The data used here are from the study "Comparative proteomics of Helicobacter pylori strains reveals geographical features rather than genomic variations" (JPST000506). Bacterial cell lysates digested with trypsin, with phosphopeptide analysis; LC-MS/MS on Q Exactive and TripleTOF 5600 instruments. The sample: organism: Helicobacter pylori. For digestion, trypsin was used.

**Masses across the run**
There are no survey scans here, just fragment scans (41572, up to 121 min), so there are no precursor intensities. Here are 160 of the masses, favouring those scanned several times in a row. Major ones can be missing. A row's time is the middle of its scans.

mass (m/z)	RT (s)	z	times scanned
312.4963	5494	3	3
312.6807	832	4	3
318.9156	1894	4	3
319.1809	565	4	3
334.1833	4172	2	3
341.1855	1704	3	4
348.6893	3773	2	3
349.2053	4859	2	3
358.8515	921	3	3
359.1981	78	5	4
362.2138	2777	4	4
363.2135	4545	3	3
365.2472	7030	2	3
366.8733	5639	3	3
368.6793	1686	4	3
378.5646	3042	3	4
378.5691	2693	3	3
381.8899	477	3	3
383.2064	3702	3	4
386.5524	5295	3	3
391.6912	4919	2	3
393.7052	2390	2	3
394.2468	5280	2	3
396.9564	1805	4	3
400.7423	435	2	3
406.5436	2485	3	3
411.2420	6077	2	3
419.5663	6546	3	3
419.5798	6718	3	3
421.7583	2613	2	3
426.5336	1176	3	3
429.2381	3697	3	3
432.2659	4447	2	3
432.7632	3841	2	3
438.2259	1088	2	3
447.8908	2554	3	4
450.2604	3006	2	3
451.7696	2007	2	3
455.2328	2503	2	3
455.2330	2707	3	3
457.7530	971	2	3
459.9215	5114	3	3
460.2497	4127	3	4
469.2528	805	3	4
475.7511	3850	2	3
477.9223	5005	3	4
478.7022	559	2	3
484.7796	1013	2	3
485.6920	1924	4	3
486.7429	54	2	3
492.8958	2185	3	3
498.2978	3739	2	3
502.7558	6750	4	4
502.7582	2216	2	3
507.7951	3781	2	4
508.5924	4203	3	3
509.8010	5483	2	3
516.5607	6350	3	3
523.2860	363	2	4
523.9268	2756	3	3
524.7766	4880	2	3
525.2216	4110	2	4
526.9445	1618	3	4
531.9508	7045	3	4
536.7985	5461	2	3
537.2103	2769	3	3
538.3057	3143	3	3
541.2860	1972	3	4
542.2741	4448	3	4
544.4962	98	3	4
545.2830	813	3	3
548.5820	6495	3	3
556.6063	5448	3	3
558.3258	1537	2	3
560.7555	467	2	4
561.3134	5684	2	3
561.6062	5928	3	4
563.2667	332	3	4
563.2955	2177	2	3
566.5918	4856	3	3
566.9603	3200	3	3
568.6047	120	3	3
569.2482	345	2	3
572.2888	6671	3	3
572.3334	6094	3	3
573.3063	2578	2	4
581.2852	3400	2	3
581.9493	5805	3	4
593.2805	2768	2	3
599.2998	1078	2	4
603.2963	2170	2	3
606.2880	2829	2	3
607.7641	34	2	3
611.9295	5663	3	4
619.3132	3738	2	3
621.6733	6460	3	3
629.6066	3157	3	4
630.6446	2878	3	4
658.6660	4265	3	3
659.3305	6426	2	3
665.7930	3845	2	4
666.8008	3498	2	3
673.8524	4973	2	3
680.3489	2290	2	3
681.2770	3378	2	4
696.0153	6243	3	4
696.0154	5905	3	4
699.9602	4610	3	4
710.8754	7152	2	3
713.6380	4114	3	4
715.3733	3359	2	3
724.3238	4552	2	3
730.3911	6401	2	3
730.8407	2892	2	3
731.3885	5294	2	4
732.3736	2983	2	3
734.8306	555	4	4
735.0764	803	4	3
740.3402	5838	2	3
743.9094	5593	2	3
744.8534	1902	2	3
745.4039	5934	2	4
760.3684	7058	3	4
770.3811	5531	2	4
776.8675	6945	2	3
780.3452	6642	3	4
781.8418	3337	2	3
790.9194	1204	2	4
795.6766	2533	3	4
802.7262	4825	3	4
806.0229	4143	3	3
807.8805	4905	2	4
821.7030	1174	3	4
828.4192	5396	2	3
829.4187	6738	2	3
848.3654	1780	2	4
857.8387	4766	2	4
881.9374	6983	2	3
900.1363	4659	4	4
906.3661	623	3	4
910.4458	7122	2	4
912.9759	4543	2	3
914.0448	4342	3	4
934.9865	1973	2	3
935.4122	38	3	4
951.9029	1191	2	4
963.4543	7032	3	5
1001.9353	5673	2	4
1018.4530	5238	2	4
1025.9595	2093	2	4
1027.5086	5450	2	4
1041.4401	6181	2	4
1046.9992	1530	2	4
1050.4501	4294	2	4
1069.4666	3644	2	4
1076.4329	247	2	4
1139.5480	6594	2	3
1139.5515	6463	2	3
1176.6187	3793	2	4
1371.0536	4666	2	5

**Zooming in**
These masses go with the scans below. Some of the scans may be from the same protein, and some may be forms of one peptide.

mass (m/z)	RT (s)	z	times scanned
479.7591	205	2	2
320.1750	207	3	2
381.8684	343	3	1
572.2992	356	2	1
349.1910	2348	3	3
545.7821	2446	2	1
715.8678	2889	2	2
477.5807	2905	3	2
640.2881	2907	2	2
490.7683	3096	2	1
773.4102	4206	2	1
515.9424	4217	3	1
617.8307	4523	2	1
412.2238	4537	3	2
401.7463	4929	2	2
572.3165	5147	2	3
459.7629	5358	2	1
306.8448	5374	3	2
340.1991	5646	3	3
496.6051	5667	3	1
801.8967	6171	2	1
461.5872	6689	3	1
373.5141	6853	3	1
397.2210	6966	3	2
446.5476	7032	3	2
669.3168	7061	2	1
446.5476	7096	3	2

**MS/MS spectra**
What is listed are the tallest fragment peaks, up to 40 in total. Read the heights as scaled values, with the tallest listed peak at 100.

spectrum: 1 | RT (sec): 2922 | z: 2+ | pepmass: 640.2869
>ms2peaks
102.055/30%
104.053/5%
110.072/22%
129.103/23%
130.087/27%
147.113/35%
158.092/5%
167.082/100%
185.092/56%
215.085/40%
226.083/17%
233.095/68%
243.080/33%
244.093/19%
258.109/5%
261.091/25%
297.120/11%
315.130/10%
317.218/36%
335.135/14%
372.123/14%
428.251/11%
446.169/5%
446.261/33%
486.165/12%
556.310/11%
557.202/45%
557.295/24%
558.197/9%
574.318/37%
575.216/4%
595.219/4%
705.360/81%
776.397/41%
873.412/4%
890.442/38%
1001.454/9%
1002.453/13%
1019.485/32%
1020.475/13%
Ions assigned:
| m/z | ion |
|---|---|
| 147.11 | y1 +K |
| 317.22 | y3 +GL |
| 446.26 | y4 +E |
| 574.32 | y5 +Q |
| 705.36 | y6 +M |
| 776.40 | y7 +A |
| 890.44 | y8 +N |
| 1019.49 | y9 +E |
| 261.09 | b2 +EM |
| 575.22 | b5 +ENA |
| 129.10 | y1-18 |
| 130.09 | y1-17 |
| 428.25 | y4-18 |
| 556.31 | y5-18 |
| 557.30 | y5-17 |
| 873.41 | y8-17 |
| 1002.45 | y9-17 |
| 243.08 | b2-18 |
| 372.12 | b3-18 |
| 486.17 | b4-18 |
| 557.20 | b5-18 |
| 102.06 | a1 |
| 233.10 | a2 |
| 226.08 | int EN-18 |
| 244.09 | int EN |
| 258.11 | int QE |
| 297.12 | int ENA-18 |
| 315.13 | int ENA |
| 446.17 | int MENA |
| 104.05 | M immonium |
Rank 1: EMENAMQEGLK
Assignment confidence: 99%
Protein: Uncharacterized RNA pseudouridine synthase jhp_1352 (jhp_1352, Q9ZJG0) (or a close relative)

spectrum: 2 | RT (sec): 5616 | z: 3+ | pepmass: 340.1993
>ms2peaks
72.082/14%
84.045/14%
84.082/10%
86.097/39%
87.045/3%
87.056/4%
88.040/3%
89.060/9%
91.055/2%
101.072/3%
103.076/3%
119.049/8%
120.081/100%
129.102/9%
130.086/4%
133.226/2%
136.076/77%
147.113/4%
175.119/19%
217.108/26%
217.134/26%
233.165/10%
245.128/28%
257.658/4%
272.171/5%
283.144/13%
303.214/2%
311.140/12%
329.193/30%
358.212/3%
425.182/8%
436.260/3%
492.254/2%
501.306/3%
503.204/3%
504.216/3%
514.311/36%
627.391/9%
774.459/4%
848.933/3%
Ions assigned:
| m/z | ion |
|---|---|
| 175.12 | y1 +R |
| 303.21 | y2 +K |
| 514.31 | y4 +PN |
| 257.66 | y4^2 |
| 627.39 | y5 +I |
| 774.46 | y6 +F |
| 436.26 | y7^2 +P |
| 245.13 | b2 +FP |
| 217.13 | a2 |
| 358.21 | int PFI |
| 84.08 | K-17 immonium |
| 86.10 | L/I immonium |
| 87.06 | N immonium |
| 120.08 | F immonium |
Rank 1: FPFIPNKR
Assignment confidence: 99%
Protein: Outer membrane protein (HG562_05370, A0AAE7TR52)

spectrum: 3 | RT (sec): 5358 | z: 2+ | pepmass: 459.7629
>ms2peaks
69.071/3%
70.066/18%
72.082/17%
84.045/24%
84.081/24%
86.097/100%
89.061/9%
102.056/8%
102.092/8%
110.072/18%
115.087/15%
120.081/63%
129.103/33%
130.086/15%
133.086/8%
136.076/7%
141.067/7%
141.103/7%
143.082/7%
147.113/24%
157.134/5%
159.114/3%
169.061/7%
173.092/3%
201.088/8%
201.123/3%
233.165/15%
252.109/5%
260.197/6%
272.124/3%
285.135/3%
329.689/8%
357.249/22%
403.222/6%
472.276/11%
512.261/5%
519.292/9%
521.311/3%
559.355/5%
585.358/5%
Ions assigned:
| m/z | ion |
|---|---|
| 147.11 | y1 +K |
| 521.31 | y4 +NLF |
| 329.69 | y5^2 +H |
| 403.22 | y6^2 +F |
| 512.26 | b4 |
| 129.10 | y1-18 |
| 130.09 | y1-17 |
| 233.17 | a2 |
| 252.11 | int HN |
| 285.14 | int FH |
| 84.08 | K-17 immonium |
| 86.10 | L/I immonium |
| 110.07 | H immonium |
| 120.08 | F immonium |
Rank 1: IFHNLFK
Assignment confidence: 98%
Protein: DNA polymerase III subunit gamma/tau (dnaX, A0A2A6XF05)

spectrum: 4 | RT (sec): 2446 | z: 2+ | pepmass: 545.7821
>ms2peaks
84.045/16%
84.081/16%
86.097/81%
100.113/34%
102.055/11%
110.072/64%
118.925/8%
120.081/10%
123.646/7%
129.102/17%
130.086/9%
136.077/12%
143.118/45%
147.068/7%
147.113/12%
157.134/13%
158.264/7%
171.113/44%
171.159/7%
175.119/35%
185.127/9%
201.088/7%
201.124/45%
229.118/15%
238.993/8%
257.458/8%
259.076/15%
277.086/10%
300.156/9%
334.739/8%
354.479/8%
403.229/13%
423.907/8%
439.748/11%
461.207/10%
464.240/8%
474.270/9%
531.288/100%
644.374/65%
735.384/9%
Ions assigned:
| m/z | ion |
|---|---|
| 175.12 | y1 +R |
| 403.23 | y3 +ID |
| 474.27 | y4 +A |
| 531.29 | y5 +G |
| 644.37 | y6 +L |
| 171.11 | b2 +VA |
| 300.16 | b3 +E |
| 143.12 | a2 |
| 157.13 | int AI-28 |
| 185.13 | int AI |
| 201.09 | int AE |
| 201.12 | int ID-28 |
| 229.12 | int ID |
| 259.08 | int EM[Oxidation]-18 |
| 277.09 | int EM[Oxidation] |
| 461.21 | int AEM[Oxidation]L |
| 84.05 | E-18 immonium |
| 86.10 | L/I immonium |
| 102.06 | E immonium |
Rank 1: VAEM[Oxidation]LGAIDR
Assignment confidence: 99%
Protein: DNA polymerase III subunit gamma/tau (dnaX, A0A2A6XF05)

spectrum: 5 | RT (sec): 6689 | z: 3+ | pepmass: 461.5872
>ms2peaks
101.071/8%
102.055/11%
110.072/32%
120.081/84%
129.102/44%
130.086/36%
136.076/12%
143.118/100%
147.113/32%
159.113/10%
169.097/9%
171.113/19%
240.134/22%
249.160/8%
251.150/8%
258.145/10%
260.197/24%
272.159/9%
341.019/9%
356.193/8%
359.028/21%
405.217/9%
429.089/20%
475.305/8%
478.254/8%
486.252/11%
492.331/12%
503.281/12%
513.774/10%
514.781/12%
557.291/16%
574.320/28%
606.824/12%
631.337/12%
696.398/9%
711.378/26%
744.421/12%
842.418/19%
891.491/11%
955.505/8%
Ions assigned:
| m/z | ion |
|---|---|
| 147.11 | y1 +K |
| 503.28 | y4 +NLE |
| 574.32 | y5 +A |
| 711.38 | y6 +H |
| 356.19 | y6^2 |
| 842.42 | y7 +M |
| 955.51 | y8 +L |
| 478.25 | y8^2 |
| 513.77 | y9^2 +A |
| 557.29 | y10^2 +S |
| 606.82 | y11^2 +V |
| 171.11 | b2 +AV |
| 405.22 | b8^2 |
| 129.10 | y1-18 |
| 130.09 | y1-17 |
| 258.15 | y2-18 |
| 486.25 | y4-17 |
| 143.12 | a2 |
| 272.16 | int SAL |
| 102.06 | E immonium |
| 110.07 | H immonium |
Rank 1: AVVSALMHANLEK
Assignment confidence: 99%
Protein: Uncharacterized RNA pseudouridine synthase jhp_1352 (jhp_1352, Q9ZJG0)
Looks chimeric with: KLIHFLQNELK (3+, m/z 461.61): y2 260.20, b4 492.33, y5 631.34, y6 744.42, y7 891.49

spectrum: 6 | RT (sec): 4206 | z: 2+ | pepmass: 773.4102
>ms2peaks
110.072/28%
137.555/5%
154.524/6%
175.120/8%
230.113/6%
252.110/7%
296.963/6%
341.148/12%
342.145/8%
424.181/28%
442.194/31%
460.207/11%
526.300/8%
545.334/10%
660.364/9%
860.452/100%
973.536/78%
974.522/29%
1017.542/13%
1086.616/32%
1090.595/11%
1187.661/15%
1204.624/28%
Ions assigned:
| m/z | ion |
|---|---|
| 175.12 | y1 +R |
| 545.33 | y4 +ELK |
| 660.36 | y5 +D |
| 860.45 | y7 +AE |
| 973.54 | y8 +I |
| 1086.62 | y9 +L |
| 1187.66 | y10 +T |
| 460.21 | b4 |
| 341.15 | b3-18 |
| 442.19 | b4-18 |
| 230.11 | int TQ |
Rank 1: ETQTLIAEDELKR
Assignment confidence: 99%
Protein: ParB/RepB/Spo0J family partition protein (F7218_06275, A0A1Q2Q781)

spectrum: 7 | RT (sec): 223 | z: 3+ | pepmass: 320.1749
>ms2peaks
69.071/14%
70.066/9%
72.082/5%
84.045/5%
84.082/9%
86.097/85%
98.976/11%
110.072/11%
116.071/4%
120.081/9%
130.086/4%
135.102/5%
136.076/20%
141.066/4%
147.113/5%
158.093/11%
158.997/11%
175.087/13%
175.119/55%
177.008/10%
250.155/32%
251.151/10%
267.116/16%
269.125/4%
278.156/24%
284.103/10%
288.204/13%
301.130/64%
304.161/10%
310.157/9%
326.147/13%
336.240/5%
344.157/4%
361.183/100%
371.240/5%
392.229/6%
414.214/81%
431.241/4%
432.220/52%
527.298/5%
Ions assigned:
| m/z | ion |
|---|---|
| 175.12 | y1 +R |
| 304.16 | y2 +E |
| 361.18 | y3 +G |
| 432.22 | y4 +A |
| 301.13 | b2 +YH |
| 414.21 | b3 +L |
| 527.30 | b4 +I |
| 158.09 | y1-17 |
| 344.16 | y3-17 |
| 251.15 | int HL |
| 84.05 | E-18 immonium |
| 86.10 | L/I immonium |
| 110.07 | H immonium |
| 136.08 | Y immonium |
Rank 1: YHLIAGER
Assignment confidence: 99%
Protein: ParB/RepB/Spo0J family partition protein (F7218_06275, A0A1Q2Q781)

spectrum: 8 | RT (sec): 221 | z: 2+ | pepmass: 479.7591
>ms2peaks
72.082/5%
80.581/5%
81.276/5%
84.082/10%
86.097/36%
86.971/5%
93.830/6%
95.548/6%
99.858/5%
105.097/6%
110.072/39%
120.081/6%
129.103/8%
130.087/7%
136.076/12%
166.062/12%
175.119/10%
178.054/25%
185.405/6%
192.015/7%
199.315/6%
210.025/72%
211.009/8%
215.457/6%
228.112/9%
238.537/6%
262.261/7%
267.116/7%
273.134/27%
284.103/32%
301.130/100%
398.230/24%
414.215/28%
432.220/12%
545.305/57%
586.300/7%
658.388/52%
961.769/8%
Same neutral mass as scan 7, in a different charge state and at about the same time. The peaks in common include scan 7's b2, b3, y1 and y4.
Ions assigned:
| m/z | ion |
|---|---|
| 175.12 | y1 +R |
| 432.22 | y4 +AGE |
| 545.31 | y5 +I |
| 658.39 | y6 +L |
| 398.23 | y7^2 +H |
| 301.13 | b2 +YH |
| 414.22 | b3 +L |
| 273.13 | a2 |
| 86.10 | L/I immonium |
| 110.07 | H immonium |
| 136.08 | Y immonium |
Rank 1: YHLIAGER
Assignment confidence: 99%
Protein: ParB/RepB/Spo0J family partition protein (F7218_06275, A0A1Q2Q781)

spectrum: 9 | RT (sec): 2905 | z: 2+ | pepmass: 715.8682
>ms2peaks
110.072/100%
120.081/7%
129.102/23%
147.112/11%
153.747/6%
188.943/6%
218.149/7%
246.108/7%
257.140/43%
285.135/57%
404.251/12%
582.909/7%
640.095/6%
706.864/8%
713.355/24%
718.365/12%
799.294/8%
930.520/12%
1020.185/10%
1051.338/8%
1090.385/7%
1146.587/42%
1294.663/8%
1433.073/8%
Ions assigned:
| m/z | ion |
|---|---|
| 147.11 | y1 +K |
| 218.15 | y2 +A |
| 404.25 | y4 +SV |
| 718.37 | y7 +GQE |
| 930.52 | y9 +LV |
| 1146.59 | y11 +SE |
| 285.14 | b2 +HF |
| 713.36 | b6 |
| 129.10 | y1-18 |
| 257.14 | a2 |
| 706.86 | parent-18^2 |
| 110.07 | H immonium |
| 120.08 | F immonium |
Rank 1: HFSELVGQESVAK
Assignment confidence: 99%
Protein: DNA polymerase III subunit gamma/tau (dnaX, A0A2A6XF05)

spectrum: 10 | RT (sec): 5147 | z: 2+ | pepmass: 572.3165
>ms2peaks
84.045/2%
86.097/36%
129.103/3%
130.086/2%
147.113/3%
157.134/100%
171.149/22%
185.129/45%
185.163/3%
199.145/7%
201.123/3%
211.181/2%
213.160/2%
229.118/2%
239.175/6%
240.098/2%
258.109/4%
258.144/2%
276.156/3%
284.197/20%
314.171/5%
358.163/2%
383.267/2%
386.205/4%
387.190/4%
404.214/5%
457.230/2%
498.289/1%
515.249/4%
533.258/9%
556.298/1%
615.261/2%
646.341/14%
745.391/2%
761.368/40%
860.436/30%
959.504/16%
Ions assigned:
| m/z | ion |
|---|---|
| 147.11 | y1 +K |
| 276.16 | y2 +E |
| 404.21 | y3 +Q |
| 533.26 | y4 +E |
| 646.34 | y5 +I |
| 761.37 | y6 +D |
| 860.44 | y7 +V |
| 959.50 | y8 +V |
| 185.13 | b2 +AI |
| 284.20 | b3 +V |
| 383.27 | b4 +V |
| 498.29 | b5 +D |
| 129.10 | y1-18 |
| 130.09 | y1-17 |
| 258.14 | y2-18 |
| 386.21 | y3-18 |
| 387.19 | y3-17 |
| 515.25 | y4-18 |
| 157.13 | a2 |
| 171.15 | int VV-28 |
| 185.16 | int IV-28 |
| 199.15 | int VV |
| 201.12 | int DI-28 |
| 213.16 | int IV |
| 229.12 | int DI |
| 240.10 | int EQ-18 |
| 258.11 | int EQ |
| 314.17 | int VVD |
| 358.16 | int DIE |
| 457.23 | int VDIE |
| 84.05 | E-18 immonium |
| 86.10 | L/I immonium |
Rank 1: AIVVDIEQEK
Assignment confidence: 99%
Protein: ParB/RepB/Spo0J family partition protein (F7218_06275, A0A1Q2Q781)

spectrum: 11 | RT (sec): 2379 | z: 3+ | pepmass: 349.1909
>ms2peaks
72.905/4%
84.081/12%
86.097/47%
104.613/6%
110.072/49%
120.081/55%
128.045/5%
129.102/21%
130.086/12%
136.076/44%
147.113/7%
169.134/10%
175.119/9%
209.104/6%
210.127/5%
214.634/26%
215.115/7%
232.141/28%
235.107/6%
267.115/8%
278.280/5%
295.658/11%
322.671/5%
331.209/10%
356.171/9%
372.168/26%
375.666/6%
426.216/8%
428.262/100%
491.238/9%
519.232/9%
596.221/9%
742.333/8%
Ions assigned:
| m/z | ion |
|---|---|
| 175.12 | y1 +R |
| 232.14 | y2 +G |
| 331.21 | y3 +V |
| 428.26 | y4 +P |
| 214.63 | y4^2 |
| 235.11 | b2 +YA |
| 372.17 | b3 +H |
| 519.23 | b4 +F |
| 215.12 | y2-17 |
| 491.24 | a4 |
| 209.10 | int AH |
| 356.17 | int AHF |
| 110.07 | H immonium |
| 120.08 | F immonium |
| 136.08 | Y immonium |
Rank 1: YAHFVPVGR
Assignment confidence: 99%
Protein: a variant or close relative of Uncharacterized RNA pseudouridine synthase jhp_1352 (jhp_1352, Q9ZJG0)

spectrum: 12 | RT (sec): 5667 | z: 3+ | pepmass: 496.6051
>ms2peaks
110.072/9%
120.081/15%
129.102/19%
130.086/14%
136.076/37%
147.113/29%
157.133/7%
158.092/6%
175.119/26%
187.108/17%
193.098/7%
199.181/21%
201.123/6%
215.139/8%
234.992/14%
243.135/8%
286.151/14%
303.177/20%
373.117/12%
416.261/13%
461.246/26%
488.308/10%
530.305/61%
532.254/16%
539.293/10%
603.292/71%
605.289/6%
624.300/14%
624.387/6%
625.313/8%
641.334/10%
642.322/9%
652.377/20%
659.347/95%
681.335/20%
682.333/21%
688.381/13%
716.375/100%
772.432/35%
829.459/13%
Ions assigned:
| m/z | ion |
|---|---|
| 175.12 | y1 +R |
| 303.18 | y2 +Q |
| 416.26 | y3 +I |
| 530.31 | y4 +N |
| 659.35 | y5 +E |
| 772.43 | y6 +I |
| 532.25 | b4 |
| 603.29 | b5 +A |
| 716.38 | b6 +L |
| 829.46 | b7 +I |
| 158.09 | y1-17 |
| 286.15 | y2-17 |
| 641.33 | y5-18 |
| 642.32 | y5-17 |
| 539.29 | b5-64 |
| 652.38 | b6-64 |
| 688.38 | a6 |
| 215.14 | int IE-28 |
| 243.14 | int IE |
Rank 1: M[Oxidation]REVALIENIQR
Assignment confidence: 99%
Protein: ParB/RepB/Spo0J family partition protein (F7218_06275, A0A1Q2Q781)

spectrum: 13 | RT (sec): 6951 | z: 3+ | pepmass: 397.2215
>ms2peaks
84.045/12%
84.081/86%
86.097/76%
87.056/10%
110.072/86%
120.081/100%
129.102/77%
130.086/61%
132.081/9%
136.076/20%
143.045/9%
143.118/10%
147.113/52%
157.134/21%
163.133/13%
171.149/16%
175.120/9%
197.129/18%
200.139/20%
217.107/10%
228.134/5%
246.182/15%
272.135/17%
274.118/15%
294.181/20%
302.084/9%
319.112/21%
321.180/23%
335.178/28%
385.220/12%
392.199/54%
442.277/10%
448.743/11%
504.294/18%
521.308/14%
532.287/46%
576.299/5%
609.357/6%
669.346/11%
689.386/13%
Ions assigned:
| m/z | ion |
|---|---|
| 147.11 | y1 +K |
| 294.18 | y2 +F |
| 521.31 | y4 +NL |
| 272.14 | b2 +DR |
| 385.22 | b3 +I |
| 532.29 | b4 +F |
| 669.35 | b5 +H |
| 335.18 | b5^2 |
| 392.20 | b6^2 +N |
| 448.74 | b7^2 +L |
| 129.10 | y1-18 |
| 130.09 | y1-17 |
| 321.18 | y5-17^2 |
| 504.29 | a4 |
| 200.14 | int NL-28 |
| 228.13 | int NL |
| 84.08 | K-17 immonium |
| 86.10 | L/I immonium |
| 87.06 | N immonium |
| 110.07 | H immonium |
| 120.08 | F immonium |
Rank 1: DRIFHNLFK
Assignment confidence: 99%
Protein: DNA polymerase III subunit gamma/tau (dnaX, A0A2A6XF05)

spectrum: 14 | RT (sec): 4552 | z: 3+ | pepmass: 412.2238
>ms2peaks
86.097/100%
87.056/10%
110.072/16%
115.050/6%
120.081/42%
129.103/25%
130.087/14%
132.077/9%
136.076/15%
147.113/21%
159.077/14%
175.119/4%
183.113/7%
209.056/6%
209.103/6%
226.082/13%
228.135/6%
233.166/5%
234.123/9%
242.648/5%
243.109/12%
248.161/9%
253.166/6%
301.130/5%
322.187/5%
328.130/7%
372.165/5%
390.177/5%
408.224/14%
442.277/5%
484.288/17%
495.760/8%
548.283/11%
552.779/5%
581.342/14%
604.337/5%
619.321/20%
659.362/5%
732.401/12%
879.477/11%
Ions assigned:
| m/z | ion |
|---|---|
| 147.11 | y1 +K |
| 248.16 | y2 +T |
| 548.28 | y4 +HY |
| 619.32 | y5 +A |
| 732.40 | y6 +L |
| 879.48 | y7 +F |
| 228.14 | b2 +IN |
| 129.10 | y1-18 |
| 130.09 | y1-17 |
| 495.76 | y8-17^2 |
| 552.78 | y9-17^2 |
| 209.10 | int AH |
| 243.11 | int NQ |
| 301.13 | int HY |
| 322.19 | int LAH |
| 372.17 | int AHY |
| 390.18 | int NQF |
| 86.10 | L/I immonium |
| 87.06 | N immonium |
| 110.07 | H immonium |
| 120.08 | F immonium |
| 136.08 | Y immonium |
Rank 1: INQFLAHYTK
Assignment confidence: 99%
Protein: Uncharacterized RNA pseudouridine synthase jhp_1352 (jhp_1352, Q9ZJG0) (or a close relative)

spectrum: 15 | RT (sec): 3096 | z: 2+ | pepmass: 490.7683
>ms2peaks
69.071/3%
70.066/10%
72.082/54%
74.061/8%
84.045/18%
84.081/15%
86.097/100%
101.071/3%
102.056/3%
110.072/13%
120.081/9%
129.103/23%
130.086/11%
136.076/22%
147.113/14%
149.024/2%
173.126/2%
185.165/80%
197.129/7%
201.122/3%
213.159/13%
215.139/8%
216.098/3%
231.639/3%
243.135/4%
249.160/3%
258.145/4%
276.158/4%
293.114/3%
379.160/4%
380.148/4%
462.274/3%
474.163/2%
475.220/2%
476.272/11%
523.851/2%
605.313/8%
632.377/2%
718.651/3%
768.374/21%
Ions assigned:
| m/z | ion |
|---|---|
| 147.11 | y1 +K |
| 276.16 | y2 +E |
| 476.27 | y4 +SL |
| 605.31 | y5 +E |
| 768.37 | y6 +Y |
| 213.16 | b2 +VI |
| 129.10 | y1-18 |
| 130.09 | y1-17 |
| 258.15 | y2-18 |
| 185.17 | a2 |
| 201.12 | int SL |
| 215.14 | int LE-28 |
| 243.14 | int LE |
| 293.11 | int YE |
| 380.15 | int YES |
| 72.08 | V immonium |
| 84.05 | E-18 immonium |
| 84.08 | K-17 immonium |
| 86.10 | L/I immonium |
| 102.06 | E immonium |
| 136.08 | Y immonium |
Rank 1: VIYESLEK
Assignment confidence: 99%
Protein: Uncharacterized RNA pseudouridine synthase jhp_1352 (jhp_1352, Q9ZJG0) (or a close relative)

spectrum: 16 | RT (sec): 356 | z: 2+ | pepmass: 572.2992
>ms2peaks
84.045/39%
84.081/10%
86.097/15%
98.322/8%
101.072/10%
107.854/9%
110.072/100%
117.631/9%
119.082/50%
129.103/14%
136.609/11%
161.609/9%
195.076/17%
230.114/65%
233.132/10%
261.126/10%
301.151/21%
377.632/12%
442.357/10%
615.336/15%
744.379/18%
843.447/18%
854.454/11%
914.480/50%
Ions assigned:
| m/z | ion |
|---|---|
| 615.34 | y5 |
| 744.38 | y6 +E |
| 843.45 | y7 +V |
| 914.48 | y8 +A |
| 230.11 | b2 +TQ |
| 301.15 | b3 +A |
| 84.05 | E-18 immonium |
| 101.07 | Q immonium |
| 110.07 | H immonium |
Rank 1: TQAVEHVGFR
Assignment confidence: 90%
Protein: Outer membrane protein (HG562_05370, A0AAE7TR52)

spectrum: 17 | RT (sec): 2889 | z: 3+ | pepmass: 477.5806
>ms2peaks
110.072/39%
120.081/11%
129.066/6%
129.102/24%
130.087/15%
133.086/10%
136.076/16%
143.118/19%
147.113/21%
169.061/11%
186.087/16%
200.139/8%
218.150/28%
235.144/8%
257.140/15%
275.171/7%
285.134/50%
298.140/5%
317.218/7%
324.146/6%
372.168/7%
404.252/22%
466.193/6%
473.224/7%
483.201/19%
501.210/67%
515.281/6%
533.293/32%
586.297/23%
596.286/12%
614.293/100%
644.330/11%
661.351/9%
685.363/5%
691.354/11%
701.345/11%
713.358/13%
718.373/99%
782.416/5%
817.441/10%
The same neutral mass as scan 9, in a different charge state and at about the same time. Shared peaks include that scan's b2, b6, y1, y2, y4 and y7.
Ions assigned:
| m/z | ion |
|---|---|
| 147.11 | y1 +K |
| 218.15 | y2 +A |
| 317.22 | y3 +V |
| 404.25 | y4 +S |
| 533.29 | y5 +E |
| 661.35 | y6 +Q |
| 718.37 | y7 +G |
| 817.44 | y8 +V |
| 285.13 | b2 +HF |
| 372.17 | b3 +S |
| 501.21 | b4 +E |
| 614.29 | b5 +L |
| 713.36 | b6 +V |
| 129.10 | y1-18 |
| 130.09 | y1-17 |
| 200.14 | y2-18 |
| 515.28 | y5-18 |
| 644.33 | y6-17 |
| 701.35 | y7-17 |
| 483.20 | b4-18 |
| 596.29 | b5-18 |
| 257.14 | a2 |
| 586.30 | a5 |
| 685.36 | a6 |
| 186.09 | int GQ |
| 110.07 | H immonium |
| 120.08 | F immonium |
Rank 1: HFSELVGQESVAK
Assignment confidence: 99%
Protein: DNA polymerase III subunit gamma/tau (dnaX, A0A2A6XF05)

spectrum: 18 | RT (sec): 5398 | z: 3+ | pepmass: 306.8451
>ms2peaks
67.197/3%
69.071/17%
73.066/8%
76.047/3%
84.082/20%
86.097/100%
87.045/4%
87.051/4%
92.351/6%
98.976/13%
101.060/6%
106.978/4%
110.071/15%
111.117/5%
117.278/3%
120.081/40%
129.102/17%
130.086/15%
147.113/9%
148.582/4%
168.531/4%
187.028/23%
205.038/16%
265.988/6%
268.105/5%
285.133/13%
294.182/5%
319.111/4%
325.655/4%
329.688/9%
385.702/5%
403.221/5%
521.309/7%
Same neutral mass as scan 3, in a different charge state. The peaks in common include that scan's y1, y4, y5^2 and y6^2.
Ions assigned:
| m/z | ion |
|---|---|
| 147.11 | y1 +K |
| 294.18 | y2 +F |
| 521.31 | y4 +NL |
| 329.69 | y5^2 +H |
| 403.22 | y6^2 +F |
| 129.10 | y1-18 |
| 130.09 | y1-17 |
| 285.13 | int FH |
| 84.08 | K-17 immonium |
| 86.10 | L/I immonium |
| 110.07 | H immonium |
| 120.08 | F immonium |
Rank 1: IFHNLFK
Assignment confidence: 99%
Protein: DNA polymerase III subunit gamma/tau (dnaX, A0A2A6XF05)

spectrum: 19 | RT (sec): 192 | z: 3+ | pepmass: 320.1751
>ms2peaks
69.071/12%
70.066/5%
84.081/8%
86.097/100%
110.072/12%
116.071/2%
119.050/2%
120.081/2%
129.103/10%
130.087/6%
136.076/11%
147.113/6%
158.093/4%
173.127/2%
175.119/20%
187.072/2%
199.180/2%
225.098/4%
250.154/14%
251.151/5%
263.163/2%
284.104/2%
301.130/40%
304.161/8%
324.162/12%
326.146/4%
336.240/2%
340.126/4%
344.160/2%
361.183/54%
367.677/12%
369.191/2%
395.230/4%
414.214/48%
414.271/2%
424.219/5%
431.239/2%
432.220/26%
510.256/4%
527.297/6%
Same neutral mass as scan 8, in a different charge state and at about the same time. Shared peaks include that scan's b2, b3, y1 and y4.
Ions assigned:
| m/z | ion |
|---|---|
| 175.12 | y1 +R |
| 304.16 | y2 +E |
| 361.18 | y3 +G |
| 432.22 | y4 +A |
| 301.13 | b2 +YH |
| 414.21 | b3 +L |
| 527.30 | b4 +I |
| 158.09 | y1-17 |
| 344.16 | y3-17 |
| 187.07 | int GE |
| 251.15 | int HL |
| 86.10 | L/I immonium |
| 110.07 | H immonium |
| 136.08 | Y immonium |
Rank 1: YHLIAGER
Assignment confidence: 99%
Protein: ParB/RepB/Spo0J family partition protein (F7218_06275, A0A1Q2Q781)

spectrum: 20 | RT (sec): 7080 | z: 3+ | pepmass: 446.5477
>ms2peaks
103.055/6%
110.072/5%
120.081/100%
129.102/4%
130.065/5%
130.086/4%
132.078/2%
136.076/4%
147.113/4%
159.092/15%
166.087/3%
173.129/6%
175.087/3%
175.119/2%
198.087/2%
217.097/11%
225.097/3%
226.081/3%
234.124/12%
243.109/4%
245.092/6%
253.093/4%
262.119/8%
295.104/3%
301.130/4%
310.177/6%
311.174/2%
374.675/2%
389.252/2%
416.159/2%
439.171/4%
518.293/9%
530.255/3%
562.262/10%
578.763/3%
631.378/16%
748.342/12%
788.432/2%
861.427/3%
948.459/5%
Ions assigned:
| m/z | ion |
|---|---|
| 147.11 | y1 +K |
| 310.18 | y2 +Y |
| 562.26 | y4 +DH |
| 748.34 | y5 +W |
| 374.68 | y5^2 |
| 861.43 | y6 +L |
| 948.46 | y7 +S |
| 262.12 | b2 +FN |
| 129.10 | y1-18 |
| 130.09 | y1-17 |
| 245.09 | b2-17 |
| 234.12 | a2 |
| 225.10 | int DH-28 |
| 243.11 | int NQ |
| 253.09 | int DH |
| 301.13 | int HY |
| 416.16 | int DHY |
| 439.17 | int WDH |
| 110.07 | H immonium |
| 120.08 | F immonium |
| 136.08 | Y immonium |
| 159.09 | W immonium |
Rank 1: FNQSLWDHYK
Assignment confidence: 99%
Protein: ParB/RepB/Spo0J family partition protein (F7218_06275, A0A1Q2Q781)

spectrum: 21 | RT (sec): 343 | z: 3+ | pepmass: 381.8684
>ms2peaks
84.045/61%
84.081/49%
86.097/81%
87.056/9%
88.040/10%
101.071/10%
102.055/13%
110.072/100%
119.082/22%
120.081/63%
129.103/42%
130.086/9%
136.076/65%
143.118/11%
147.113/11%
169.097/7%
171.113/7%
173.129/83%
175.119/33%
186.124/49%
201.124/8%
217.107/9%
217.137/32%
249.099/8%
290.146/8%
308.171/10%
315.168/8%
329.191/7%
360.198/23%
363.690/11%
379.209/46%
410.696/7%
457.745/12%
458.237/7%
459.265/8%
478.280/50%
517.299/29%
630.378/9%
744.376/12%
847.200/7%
Ions assigned:
| m/z | ion |
|---|---|
| 175.12 | y1 +R |
| 379.21 | y3 +GF |
| 478.28 | y4 +V |
| 308.17 | y5^2 +H |
| 744.38 | y6 +E |
| 457.75 | y8^2 +AV |
| 363.69 | y6-18^2 |
| 84.05 | E-18 immonium |
| 101.07 | Q immonium |
| 102.06 | E immonium |
| 110.07 | H immonium |
| 120.08 | F immonium |
Rank 1: TQAVEHVGFR
Assignment confidence: 99%
Protein: Outer membrane protein (HG562_05370, A0AAE7TR52)

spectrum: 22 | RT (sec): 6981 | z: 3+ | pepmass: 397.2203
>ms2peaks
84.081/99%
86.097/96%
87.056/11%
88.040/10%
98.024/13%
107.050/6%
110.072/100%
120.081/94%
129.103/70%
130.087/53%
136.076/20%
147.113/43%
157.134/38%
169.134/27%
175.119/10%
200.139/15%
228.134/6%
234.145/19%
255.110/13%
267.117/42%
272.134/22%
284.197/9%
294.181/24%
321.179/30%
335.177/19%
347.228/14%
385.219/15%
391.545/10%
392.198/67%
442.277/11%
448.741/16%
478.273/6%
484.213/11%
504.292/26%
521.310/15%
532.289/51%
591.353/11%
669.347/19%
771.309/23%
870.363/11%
The same precursor as scan 13. Recurring here: scan 13's b4, b5, b5^2, b6^2, b7^2, y1, y2 and y4.
Ions assigned:
| m/z | ion |
|---|---|
| 147.11 | y1 +K |
| 294.18 | y2 +F |
| 521.31 | y4 +NL |
| 272.13 | b2 +DR |
| 385.22 | b3 +I |
| 532.29 | b4 +F |
| 669.35 | b5 +H |
| 335.18 | b5^2 |
| 392.20 | b6^2 +N |
| 448.74 | b7^2 +L |
| 129.10 | y1-18 |
| 130.09 | y1-17 |
| 255.11 | b2-17 |
| 88.04 | a1 |
| 504.29 | a4 |
| 391.55 | parent-17^3 |
| 200.14 | int NL-28 |
| 228.13 | int NL |
| 84.08 | K-17 immonium |
| 86.10 | L/I immonium |
| 87.06 | N immonium |
| 110.07 | H immonium |
| 120.08 | F immonium |
Rank 1: DRIFHNLFK
Assignment confidence: 99%
Protein: DNA polymerase III subunit gamma/tau (dnaX, A0A2A6XF05)

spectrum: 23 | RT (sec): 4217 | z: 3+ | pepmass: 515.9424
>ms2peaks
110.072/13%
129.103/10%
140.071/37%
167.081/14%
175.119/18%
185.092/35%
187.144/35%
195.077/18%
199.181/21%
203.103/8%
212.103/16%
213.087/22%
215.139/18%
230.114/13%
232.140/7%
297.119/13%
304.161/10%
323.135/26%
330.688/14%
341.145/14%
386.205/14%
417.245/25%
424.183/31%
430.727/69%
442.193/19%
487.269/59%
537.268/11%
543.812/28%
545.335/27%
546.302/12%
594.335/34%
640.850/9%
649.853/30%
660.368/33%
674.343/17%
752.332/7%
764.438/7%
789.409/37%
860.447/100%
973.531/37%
Same neutral mass as scan 6, at another charge and at about the same time. The peaks in common include that scan's y1, y5, y7 and y8.
Ions assigned:
| m/z | ion |
|---|---|
| 175.12 | y1 +R |
| 660.37 | y5 |
| 330.69 | y5^2 |
| 789.41 | y6 +E |
| 860.45 | y7 +A |
| 430.73 | y7^2 |
| 973.53 | y8 +I |
| 487.27 | y8^2 |
| 543.81 | y9^2 +L |
| 594.34 | y10^2 +T |
| 386.21 | y6-18^2 |
| 649.85 | y11-17^2 |
| 213.09 | b2-18 |
| 341.15 | b3-18 |
| 442.19 | b4-18 |
| 203.10 | a2 |
| 187.14 | int TL-28 |
| 212.10 | int TQ-18 |
| 215.14 | int TL |
| 230.11 | int TQ |
Rank 1: ETQTLIAEDELKR
Assignment confidence: 99%
Protein: ParB/RepB/Spo0J family partition protein (F7218_06275, A0A1Q2Q781)

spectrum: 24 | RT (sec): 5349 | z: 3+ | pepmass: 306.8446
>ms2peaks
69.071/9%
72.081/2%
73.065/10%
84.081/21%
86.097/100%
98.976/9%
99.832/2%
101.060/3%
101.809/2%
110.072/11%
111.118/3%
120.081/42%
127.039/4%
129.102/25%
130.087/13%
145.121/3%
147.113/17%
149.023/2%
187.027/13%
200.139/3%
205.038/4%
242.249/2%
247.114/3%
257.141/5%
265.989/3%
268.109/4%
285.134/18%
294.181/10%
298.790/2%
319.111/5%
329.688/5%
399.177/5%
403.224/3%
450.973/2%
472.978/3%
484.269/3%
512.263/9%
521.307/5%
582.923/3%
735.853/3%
Same neutral mass as scan 3, in a different charge state and at about the same time. Recurring here: scan 3's b4, y1, y4, y5^2 and y6^2.
Ions assigned:
| m/z | ion |
|---|---|
| 147.11 | y1 +K |
| 294.18 | y2 +F |
| 521.31 | y4 +NL |
| 329.69 | y5^2 +H |
| 403.22 | y6^2 +F |
| 512.26 | b4 |
| 129.10 | y1-18 |
| 130.09 | y1-17 |
| 484.27 | a4 |
| 257.14 | int FH-28 |
| 285.13 | int FH |
| 399.18 | int FHN |
| 84.08 | K-17 immonium |
| 86.10 | L/I immonium |
| 110.07 | H immonium |
| 120.08 | F immonium |
Rank 1: IFHNLFK
Assignment confidence: 99%
Protein: DNA polymerase III subunit gamma/tau (dnaX, A0A2A6XF05)

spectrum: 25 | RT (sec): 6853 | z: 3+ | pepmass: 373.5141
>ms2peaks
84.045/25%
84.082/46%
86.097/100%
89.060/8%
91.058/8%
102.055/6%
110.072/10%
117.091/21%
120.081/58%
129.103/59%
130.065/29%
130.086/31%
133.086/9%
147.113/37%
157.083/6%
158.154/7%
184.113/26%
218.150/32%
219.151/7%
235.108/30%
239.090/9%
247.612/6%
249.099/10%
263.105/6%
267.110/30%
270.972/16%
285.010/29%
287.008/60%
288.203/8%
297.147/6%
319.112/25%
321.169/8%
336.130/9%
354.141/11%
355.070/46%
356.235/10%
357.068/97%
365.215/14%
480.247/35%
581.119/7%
Ions assigned:
| m/z | ion |
|---|---|
| 147.11 | y1 +K |
| 218.15 | y2 +A |
| 365.22 | y3 +F |
| 480.25 | y4 +D |
| 267.11 | b2 +EH |
| 354.14 | b3 +S |
| 129.10 | y1-18 |
| 130.09 | y1-17 |
| 249.10 | b2-18 |
| 336.13 | b3-18 |
| 102.06 | a1 |
| 84.05 | E-18 immonium |
| 84.08 | K-17 immonium |
| 110.07 | H immonium |
| 120.08 | F immonium |
Rank 1: EHSWVDFAK
Assignment confidence: 99%
Protein: Phosphatidylcholine 1-acylhydrolase (EGV97_02990, A0A7Z6UZX1)

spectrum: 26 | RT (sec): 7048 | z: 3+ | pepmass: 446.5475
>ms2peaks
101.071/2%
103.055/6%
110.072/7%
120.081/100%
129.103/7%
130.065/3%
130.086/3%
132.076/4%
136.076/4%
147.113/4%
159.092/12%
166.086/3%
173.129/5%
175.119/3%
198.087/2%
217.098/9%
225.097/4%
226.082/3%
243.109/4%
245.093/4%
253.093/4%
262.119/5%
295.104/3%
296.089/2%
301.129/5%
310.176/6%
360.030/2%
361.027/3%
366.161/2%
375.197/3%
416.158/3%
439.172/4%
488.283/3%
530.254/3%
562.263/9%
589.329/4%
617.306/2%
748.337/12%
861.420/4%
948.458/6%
Same precursor as scan 20. Recurring here: that scan's b2, y1, y2, y4, y5, y6 and y7.
Ions assigned:
| m/z | ion |
|---|---|
| 147.11 | y1 +K |
| 310.18 | y2 +Y |
| 562.26 | y4 +DH |
| 748.34 | y5 +W |
| 861.42 | y6 +L |
| 948.46 | y7 +S |
| 262.12 | b2 +FN |
| 129.10 | y1-18 |
| 130.09 | y1-17 |
| 366.16 | y5-17^2 |
| 530.25 | y8-17^2 |
| 245.09 | b2-17 |
| 225.10 | int DH-28 |
| 243.11 | int NQ |
| 253.09 | int DH |
| 301.13 | int HY |
| 416.16 | int DHY |
| 439.17 | int WDH |
| 101.07 | Q immonium |
| 110.07 | H immonium |
| 120.08 | F immonium |
| 136.08 | Y immonium |
| 159.09 | W immonium |
Rank 1: FNQSLWDHYK
Assignment confidence: 99%
Protein: ParB/RepB/Spo0J family partition protein (F7218_06275, A0A1Q2Q781)

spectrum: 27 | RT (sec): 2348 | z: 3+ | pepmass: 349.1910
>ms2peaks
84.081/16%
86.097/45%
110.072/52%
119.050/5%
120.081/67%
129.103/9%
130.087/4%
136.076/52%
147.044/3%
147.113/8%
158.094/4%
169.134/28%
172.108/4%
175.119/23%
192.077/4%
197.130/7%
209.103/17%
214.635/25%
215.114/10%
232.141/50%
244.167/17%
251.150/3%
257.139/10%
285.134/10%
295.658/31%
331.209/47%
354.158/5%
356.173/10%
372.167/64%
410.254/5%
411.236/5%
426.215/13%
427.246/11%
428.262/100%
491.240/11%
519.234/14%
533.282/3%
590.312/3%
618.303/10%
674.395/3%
The same precursor as scan 11. The peaks in common include that scan's b3, b4, y1, y2, y3, y4 and y4^2.
Ions assigned:
| m/z | ion |
|---|---|
| 175.12 | y1 +R |
| 232.14 | y2 +G |
| 331.21 | y3 +V |
| 428.26 | y4 +P |
| 214.64 | y4^2 |
| 674.40 | y6 +FV |
| 372.17 | b3 +YAH |
| 519.23 | b4 +F |
| 618.30 | b5 +V |
| 158.09 | y1-17 |
| 215.11 | y2-17 |
| 410.25 | y4-18 |
| 411.24 | y4-17 |
| 354.16 | b3-18 |
| 491.24 | a4 |
| 590.31 | a5 |
| 169.13 | int VP-28 |
| 197.13 | int VP |
| 209.10 | int AH |
| 257.14 | int HF-28 |
| 285.13 | int HF |
| 356.17 | int AHF |
| 110.07 | H immonium |
| 120.08 | F immonium |
| 136.08 | Y immonium |
Rank 1: YAHFVPVGR
Assignment confidence: 99%
Protein: a variant or close relative of Uncharacterized RNA pseudouridine synthase jhp_1352 (jhp_1352, Q9ZJG0)

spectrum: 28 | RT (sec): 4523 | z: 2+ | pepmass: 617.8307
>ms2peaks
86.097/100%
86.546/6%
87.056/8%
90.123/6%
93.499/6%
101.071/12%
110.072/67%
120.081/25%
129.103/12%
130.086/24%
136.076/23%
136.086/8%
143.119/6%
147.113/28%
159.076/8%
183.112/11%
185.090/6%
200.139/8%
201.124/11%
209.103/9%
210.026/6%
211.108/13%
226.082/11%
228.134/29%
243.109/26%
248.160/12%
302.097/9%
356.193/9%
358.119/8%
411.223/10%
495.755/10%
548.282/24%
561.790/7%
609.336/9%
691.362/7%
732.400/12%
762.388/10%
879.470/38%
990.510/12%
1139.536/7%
The same neutral mass as scan 14, in a different charge state and at about the same time. Recurring here: scan 14's b2, y1, y2, y4, y6 and y7.
Ions assigned:
| m/z | ion |
|---|---|
| 147.11 | y1 +K |
| 248.16 | y2 +T |
| 411.22 | y3 +Y |
| 548.28 | y4 +H |
| 732.40 | y6 +LA |
| 879.47 | y7 +F |
| 228.13 | b2 +IN |
| 356.19 | b3 +Q |
| 129.10 | y1-18 |
| 130.09 | y1-17 |
| 990.51 | y8-17 |
| 495.76 | y8-17^2 |
| 211.11 | b2-17 |
| 200.14 | a2 |
| 209.10 | int AH |
| 243.11 | int NQ |
| 86.10 | L/I immonium |
| 87.06 | N immonium |
| 101.07 | Q immonium |
| 110.07 | H immonium |
| 120.08 | F immonium |
| 136.08 | Y immonium |
Rank 1: INQFLAHYTK
Assignment confidence: 99%
Protein: Uncharacterized RNA pseudouridine synthase jhp_1352 (jhp_1352, Q9ZJG0) (or a close relative)

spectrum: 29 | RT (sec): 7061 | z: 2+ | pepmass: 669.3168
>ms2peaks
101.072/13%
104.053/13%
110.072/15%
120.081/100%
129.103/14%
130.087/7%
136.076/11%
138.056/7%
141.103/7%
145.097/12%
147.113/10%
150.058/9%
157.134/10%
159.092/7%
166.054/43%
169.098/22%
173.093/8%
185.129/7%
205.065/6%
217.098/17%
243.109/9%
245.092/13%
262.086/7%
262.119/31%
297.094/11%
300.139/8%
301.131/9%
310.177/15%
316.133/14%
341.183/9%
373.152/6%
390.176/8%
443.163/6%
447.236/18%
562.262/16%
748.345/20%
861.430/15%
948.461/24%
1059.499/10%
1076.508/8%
The same neutral mass as scan 26, in a different charge state and at about the same time. The peaks in common include scan 26's b2, y1, y2, y4, y5, y6 and y7.
Ions assigned:
| m/z | ion |
|---|---|
| 147.11 | y1 +K |
| 310.18 | y2 +Y |
| 447.24 | y3 +H |
| 562.26 | y4 +D |
| 748.35 | y5 +W |
| 861.43 | y6 +L |
| 948.46 | y7 +S |
| 1076.51 | y8 +Q |
| 262.12 | b2 +FN |
| 390.18 | b3 +Q |
| 129.10 | y1-18 |
| 130.09 | y1-17 |
| 1059.50 | y8-17 |
| 245.09 | b2-17 |
| 373.15 | b3-17 |
| 243.11 | int NQ |
| 301.13 | int HY |
| 101.07 | Q immonium |
| 110.07 | H immonium |
| 120.08 | F immonium |
| 136.08 | Y immonium |
| 159.09 | W immonium |
Rank 1: FNQSLWDHYK
Assignment confidence: 99%
Protein: ParB/RepB/Spo0J family partition protein (F7218_06275, A0A1Q2Q781)

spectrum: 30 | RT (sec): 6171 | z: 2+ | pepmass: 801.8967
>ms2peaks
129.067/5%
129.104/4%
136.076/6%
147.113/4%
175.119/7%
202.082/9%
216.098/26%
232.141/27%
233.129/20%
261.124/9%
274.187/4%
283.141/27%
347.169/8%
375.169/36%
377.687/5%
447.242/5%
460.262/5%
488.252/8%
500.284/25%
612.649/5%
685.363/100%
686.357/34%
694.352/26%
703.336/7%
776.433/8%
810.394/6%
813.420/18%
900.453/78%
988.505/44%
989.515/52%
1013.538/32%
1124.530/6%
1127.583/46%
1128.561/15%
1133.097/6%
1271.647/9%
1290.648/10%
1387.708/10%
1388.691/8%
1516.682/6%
Ions assigned:
| m/z | ion |
|---|---|
| 175.12 | y1 +R |
| 232.14 | y2 +G |
| 347.17 | y3 +D |
| 685.36 | y6 +PLQ |
| 813.42 | y7 +Q |
| 900.45 | y8 +S |
| 1013.54 | y9 +L |
| 1127.58 | y10 +N |
| 1290.65 | y11 +Y |
| 1387.71 | y12 +P |
| 694.35 | y12^2 |
| 216.10 | b2 +TN |
| 703.34 | b6 |
| 1128.56 | b10 |
| 233.13 | int PY-28 |
| 261.12 | int PY |
| 375.17 | int NPY |
| 488.25 | int PYNL |
| 136.08 | Y immonium |
Rank 1: TNPYNLSQPLQDGR
Assignment confidence: 99%
Protein: Restriction endonuclease (BB451_07025, A0AB73QL83)

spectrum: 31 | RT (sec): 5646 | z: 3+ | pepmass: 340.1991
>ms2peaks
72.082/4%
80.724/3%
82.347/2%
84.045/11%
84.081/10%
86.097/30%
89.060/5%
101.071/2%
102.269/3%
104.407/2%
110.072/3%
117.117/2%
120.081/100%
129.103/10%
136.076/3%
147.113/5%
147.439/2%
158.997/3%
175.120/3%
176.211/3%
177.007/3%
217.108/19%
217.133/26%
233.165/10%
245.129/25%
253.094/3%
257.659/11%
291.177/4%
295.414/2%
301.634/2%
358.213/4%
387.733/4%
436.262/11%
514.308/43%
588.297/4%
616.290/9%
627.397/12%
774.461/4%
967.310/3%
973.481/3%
The same precursor as scan 2. Shared peaks include that scan's b2, y1, y4, y4^2, y5, y6 and y7^2.
Ions assigned:
| m/z | ion |
|---|---|
| 175.12 | y1 +R |
| 514.31 | y4 +PNK |
| 257.66 | y4^2 |
| 627.40 | y5 +I |
| 774.46 | y6 +F |
| 387.73 | y6^2 |
| 436.26 | y7^2 +P |
| 291.18 | y7^3 |
| 245.13 | b2 +FP |
| 217.13 | a2 |
| 358.21 | int PFI |
| 84.08 | K-17 immonium |
| 86.10 | L/I immonium |
| 120.08 | F immonium |
Rank 1: FPFIPNKR
Assignment confidence: 99%
Protein: Outer membrane protein (HG562_05370, A0AAE7TR52)

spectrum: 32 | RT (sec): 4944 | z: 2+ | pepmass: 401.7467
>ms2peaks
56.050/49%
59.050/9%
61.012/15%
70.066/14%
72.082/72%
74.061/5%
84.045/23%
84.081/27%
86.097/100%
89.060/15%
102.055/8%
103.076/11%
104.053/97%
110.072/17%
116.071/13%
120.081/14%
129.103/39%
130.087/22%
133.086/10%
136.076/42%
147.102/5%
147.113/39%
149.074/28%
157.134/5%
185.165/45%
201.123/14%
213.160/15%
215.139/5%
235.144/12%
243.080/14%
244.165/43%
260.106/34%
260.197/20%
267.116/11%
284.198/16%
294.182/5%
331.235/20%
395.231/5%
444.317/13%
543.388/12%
Ions assigned:
| m/z | ion |
|---|---|
| 147.11 | y1 +K |
| 260.20 | y2 +L |
| 331.24 | y3 +A |
| 444.32 | y4 +L |
| 543.39 | y5 +V |
| 260.11 | b2 +MQ |
| 129.10 | y1-18 |
| 130.09 | y1-17 |
| 243.08 | b2-17 |
| 185.17 | int VL-28 |
| 213.16 | int VL |
| 284.20 | int VLA |
| 72.08 | V immonium |
| 84.05 | Q-17 immonium |
| 84.08 | K-17 immonium |
| 86.10 | L/I immonium |
| 104.05 | M immonium |
Rank 1: MQVLALK
Assignment confidence: 99%
Protein: DNA polymerase III subunit gamma/tau (dnaX, A0A2A6XF05)

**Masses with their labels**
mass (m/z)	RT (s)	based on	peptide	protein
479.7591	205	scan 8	YHLIAGER	ParB/RepB/Spo0J family partition protein (A0A1Q2Q781)
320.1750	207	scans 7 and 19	YHLIAGER	ParB/RepB/Spo0J family partition protein (A0A1Q2Q781)
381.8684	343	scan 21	TQAVEHVGFR	Outer membrane protein (A0AAE7TR52)
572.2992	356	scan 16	TQAVEHVGFR	Outer membrane protein (A0AAE7TR52)
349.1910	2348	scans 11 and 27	YAHFVPVGR	a variant or close relative of jhp_1352
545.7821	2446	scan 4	VAEM[Oxidation]LGAIDR	dnaX
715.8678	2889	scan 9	HFSELVGQESVAK	dnaX
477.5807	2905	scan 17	HFSELVGQESVAK	dnaX
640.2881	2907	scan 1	EMENAMQEGLK	jhp_1352 (or a close relative)
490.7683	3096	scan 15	VIYESLEK	jhp_1352 (or a close relative)
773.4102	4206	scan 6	ETQTLIAEDELKR	ParB/RepB/Spo0J family partition protein (A0A1Q2Q781)
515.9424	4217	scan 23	ETQTLIAEDELKR	ParB/RepB/Spo0J family partition protein (A0A1Q2Q781)
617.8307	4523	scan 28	INQFLAHYTK	jhp_1352 (or a close relative)
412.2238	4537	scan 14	INQFLAHYTK	jhp_1352 (or a close relative)
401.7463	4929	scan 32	MQVLALK	dnaX
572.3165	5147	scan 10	AIVVDIEQEK	ParB/RepB/Spo0J family partition protein (A0A1Q2Q781)
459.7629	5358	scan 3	IFHNLFK	dnaX
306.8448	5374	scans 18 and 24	IFHNLFK	dnaX
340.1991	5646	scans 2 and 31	FPFIPNKR	Outer membrane protein (A0AAE7TR52)
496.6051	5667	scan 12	M[Oxidation]REVALIENIQR	ParB/RepB/Spo0J family partition protein (A0A1Q2Q781)
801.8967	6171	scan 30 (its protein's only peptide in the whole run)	TNPYNLSQPLQDGR	Restriction endonuclease (A0AB73QL83) (rests on one peptide)
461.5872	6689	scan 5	AVVSALMHANLEK	jhp_1352
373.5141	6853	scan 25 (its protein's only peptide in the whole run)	EHSWVDFAK	Phosphatidylcholine 1-acylhydrolase (A0A7Z6UZX1) (rests on one peptide)
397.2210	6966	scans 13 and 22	DRIFHNLFK	dnaX
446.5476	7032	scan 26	FNQSLWDHYK	ParB/RepB/Spo0J family partition protein (A0A1Q2Q781)
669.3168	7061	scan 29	FNQSLWDHYK	ParB/RepB/Spo0J family partition protein (A0A1Q2Q781)
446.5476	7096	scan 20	FNQSLWDHYK	ParB/RepB/Spo0J family partition protein (A0A1Q2Q781)

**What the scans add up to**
- Scans 1, 5, 11, 14, 15, 27 and 28: 5 peptides of Uncharacterized RNA pseudouridine synthase jhp_1352 (jhp_1352, Q9ZJG0) or of its close relatives.
- Scans 2, 16, 21 and 31: 2 peptides of Outer membrane protein (HG562_05370, A0AAE7TR52). These scans cover residues 86-95 and 189-196 of its 223 residues.
- Scans 3, 4, 9, 13, 17, 18, 22, 24 and 32: 5 peptides of DNA polymerase III subunit gamma/tau (dnaX, A0A2A6XF05). These scans cover residues 1-7, 12-24, 235-244 and 406-414 of its 600 residues.
- Scans 6, 7, 8, 10, 12, 19, 20, 23, 26 and 29: 5 peptides of ParB/RepB/Spo0J family partition protein (F7218_06275, A0A1Q2Q781). These scans cover residues 82-89, 104-125 and 239-261 of its 290 residues.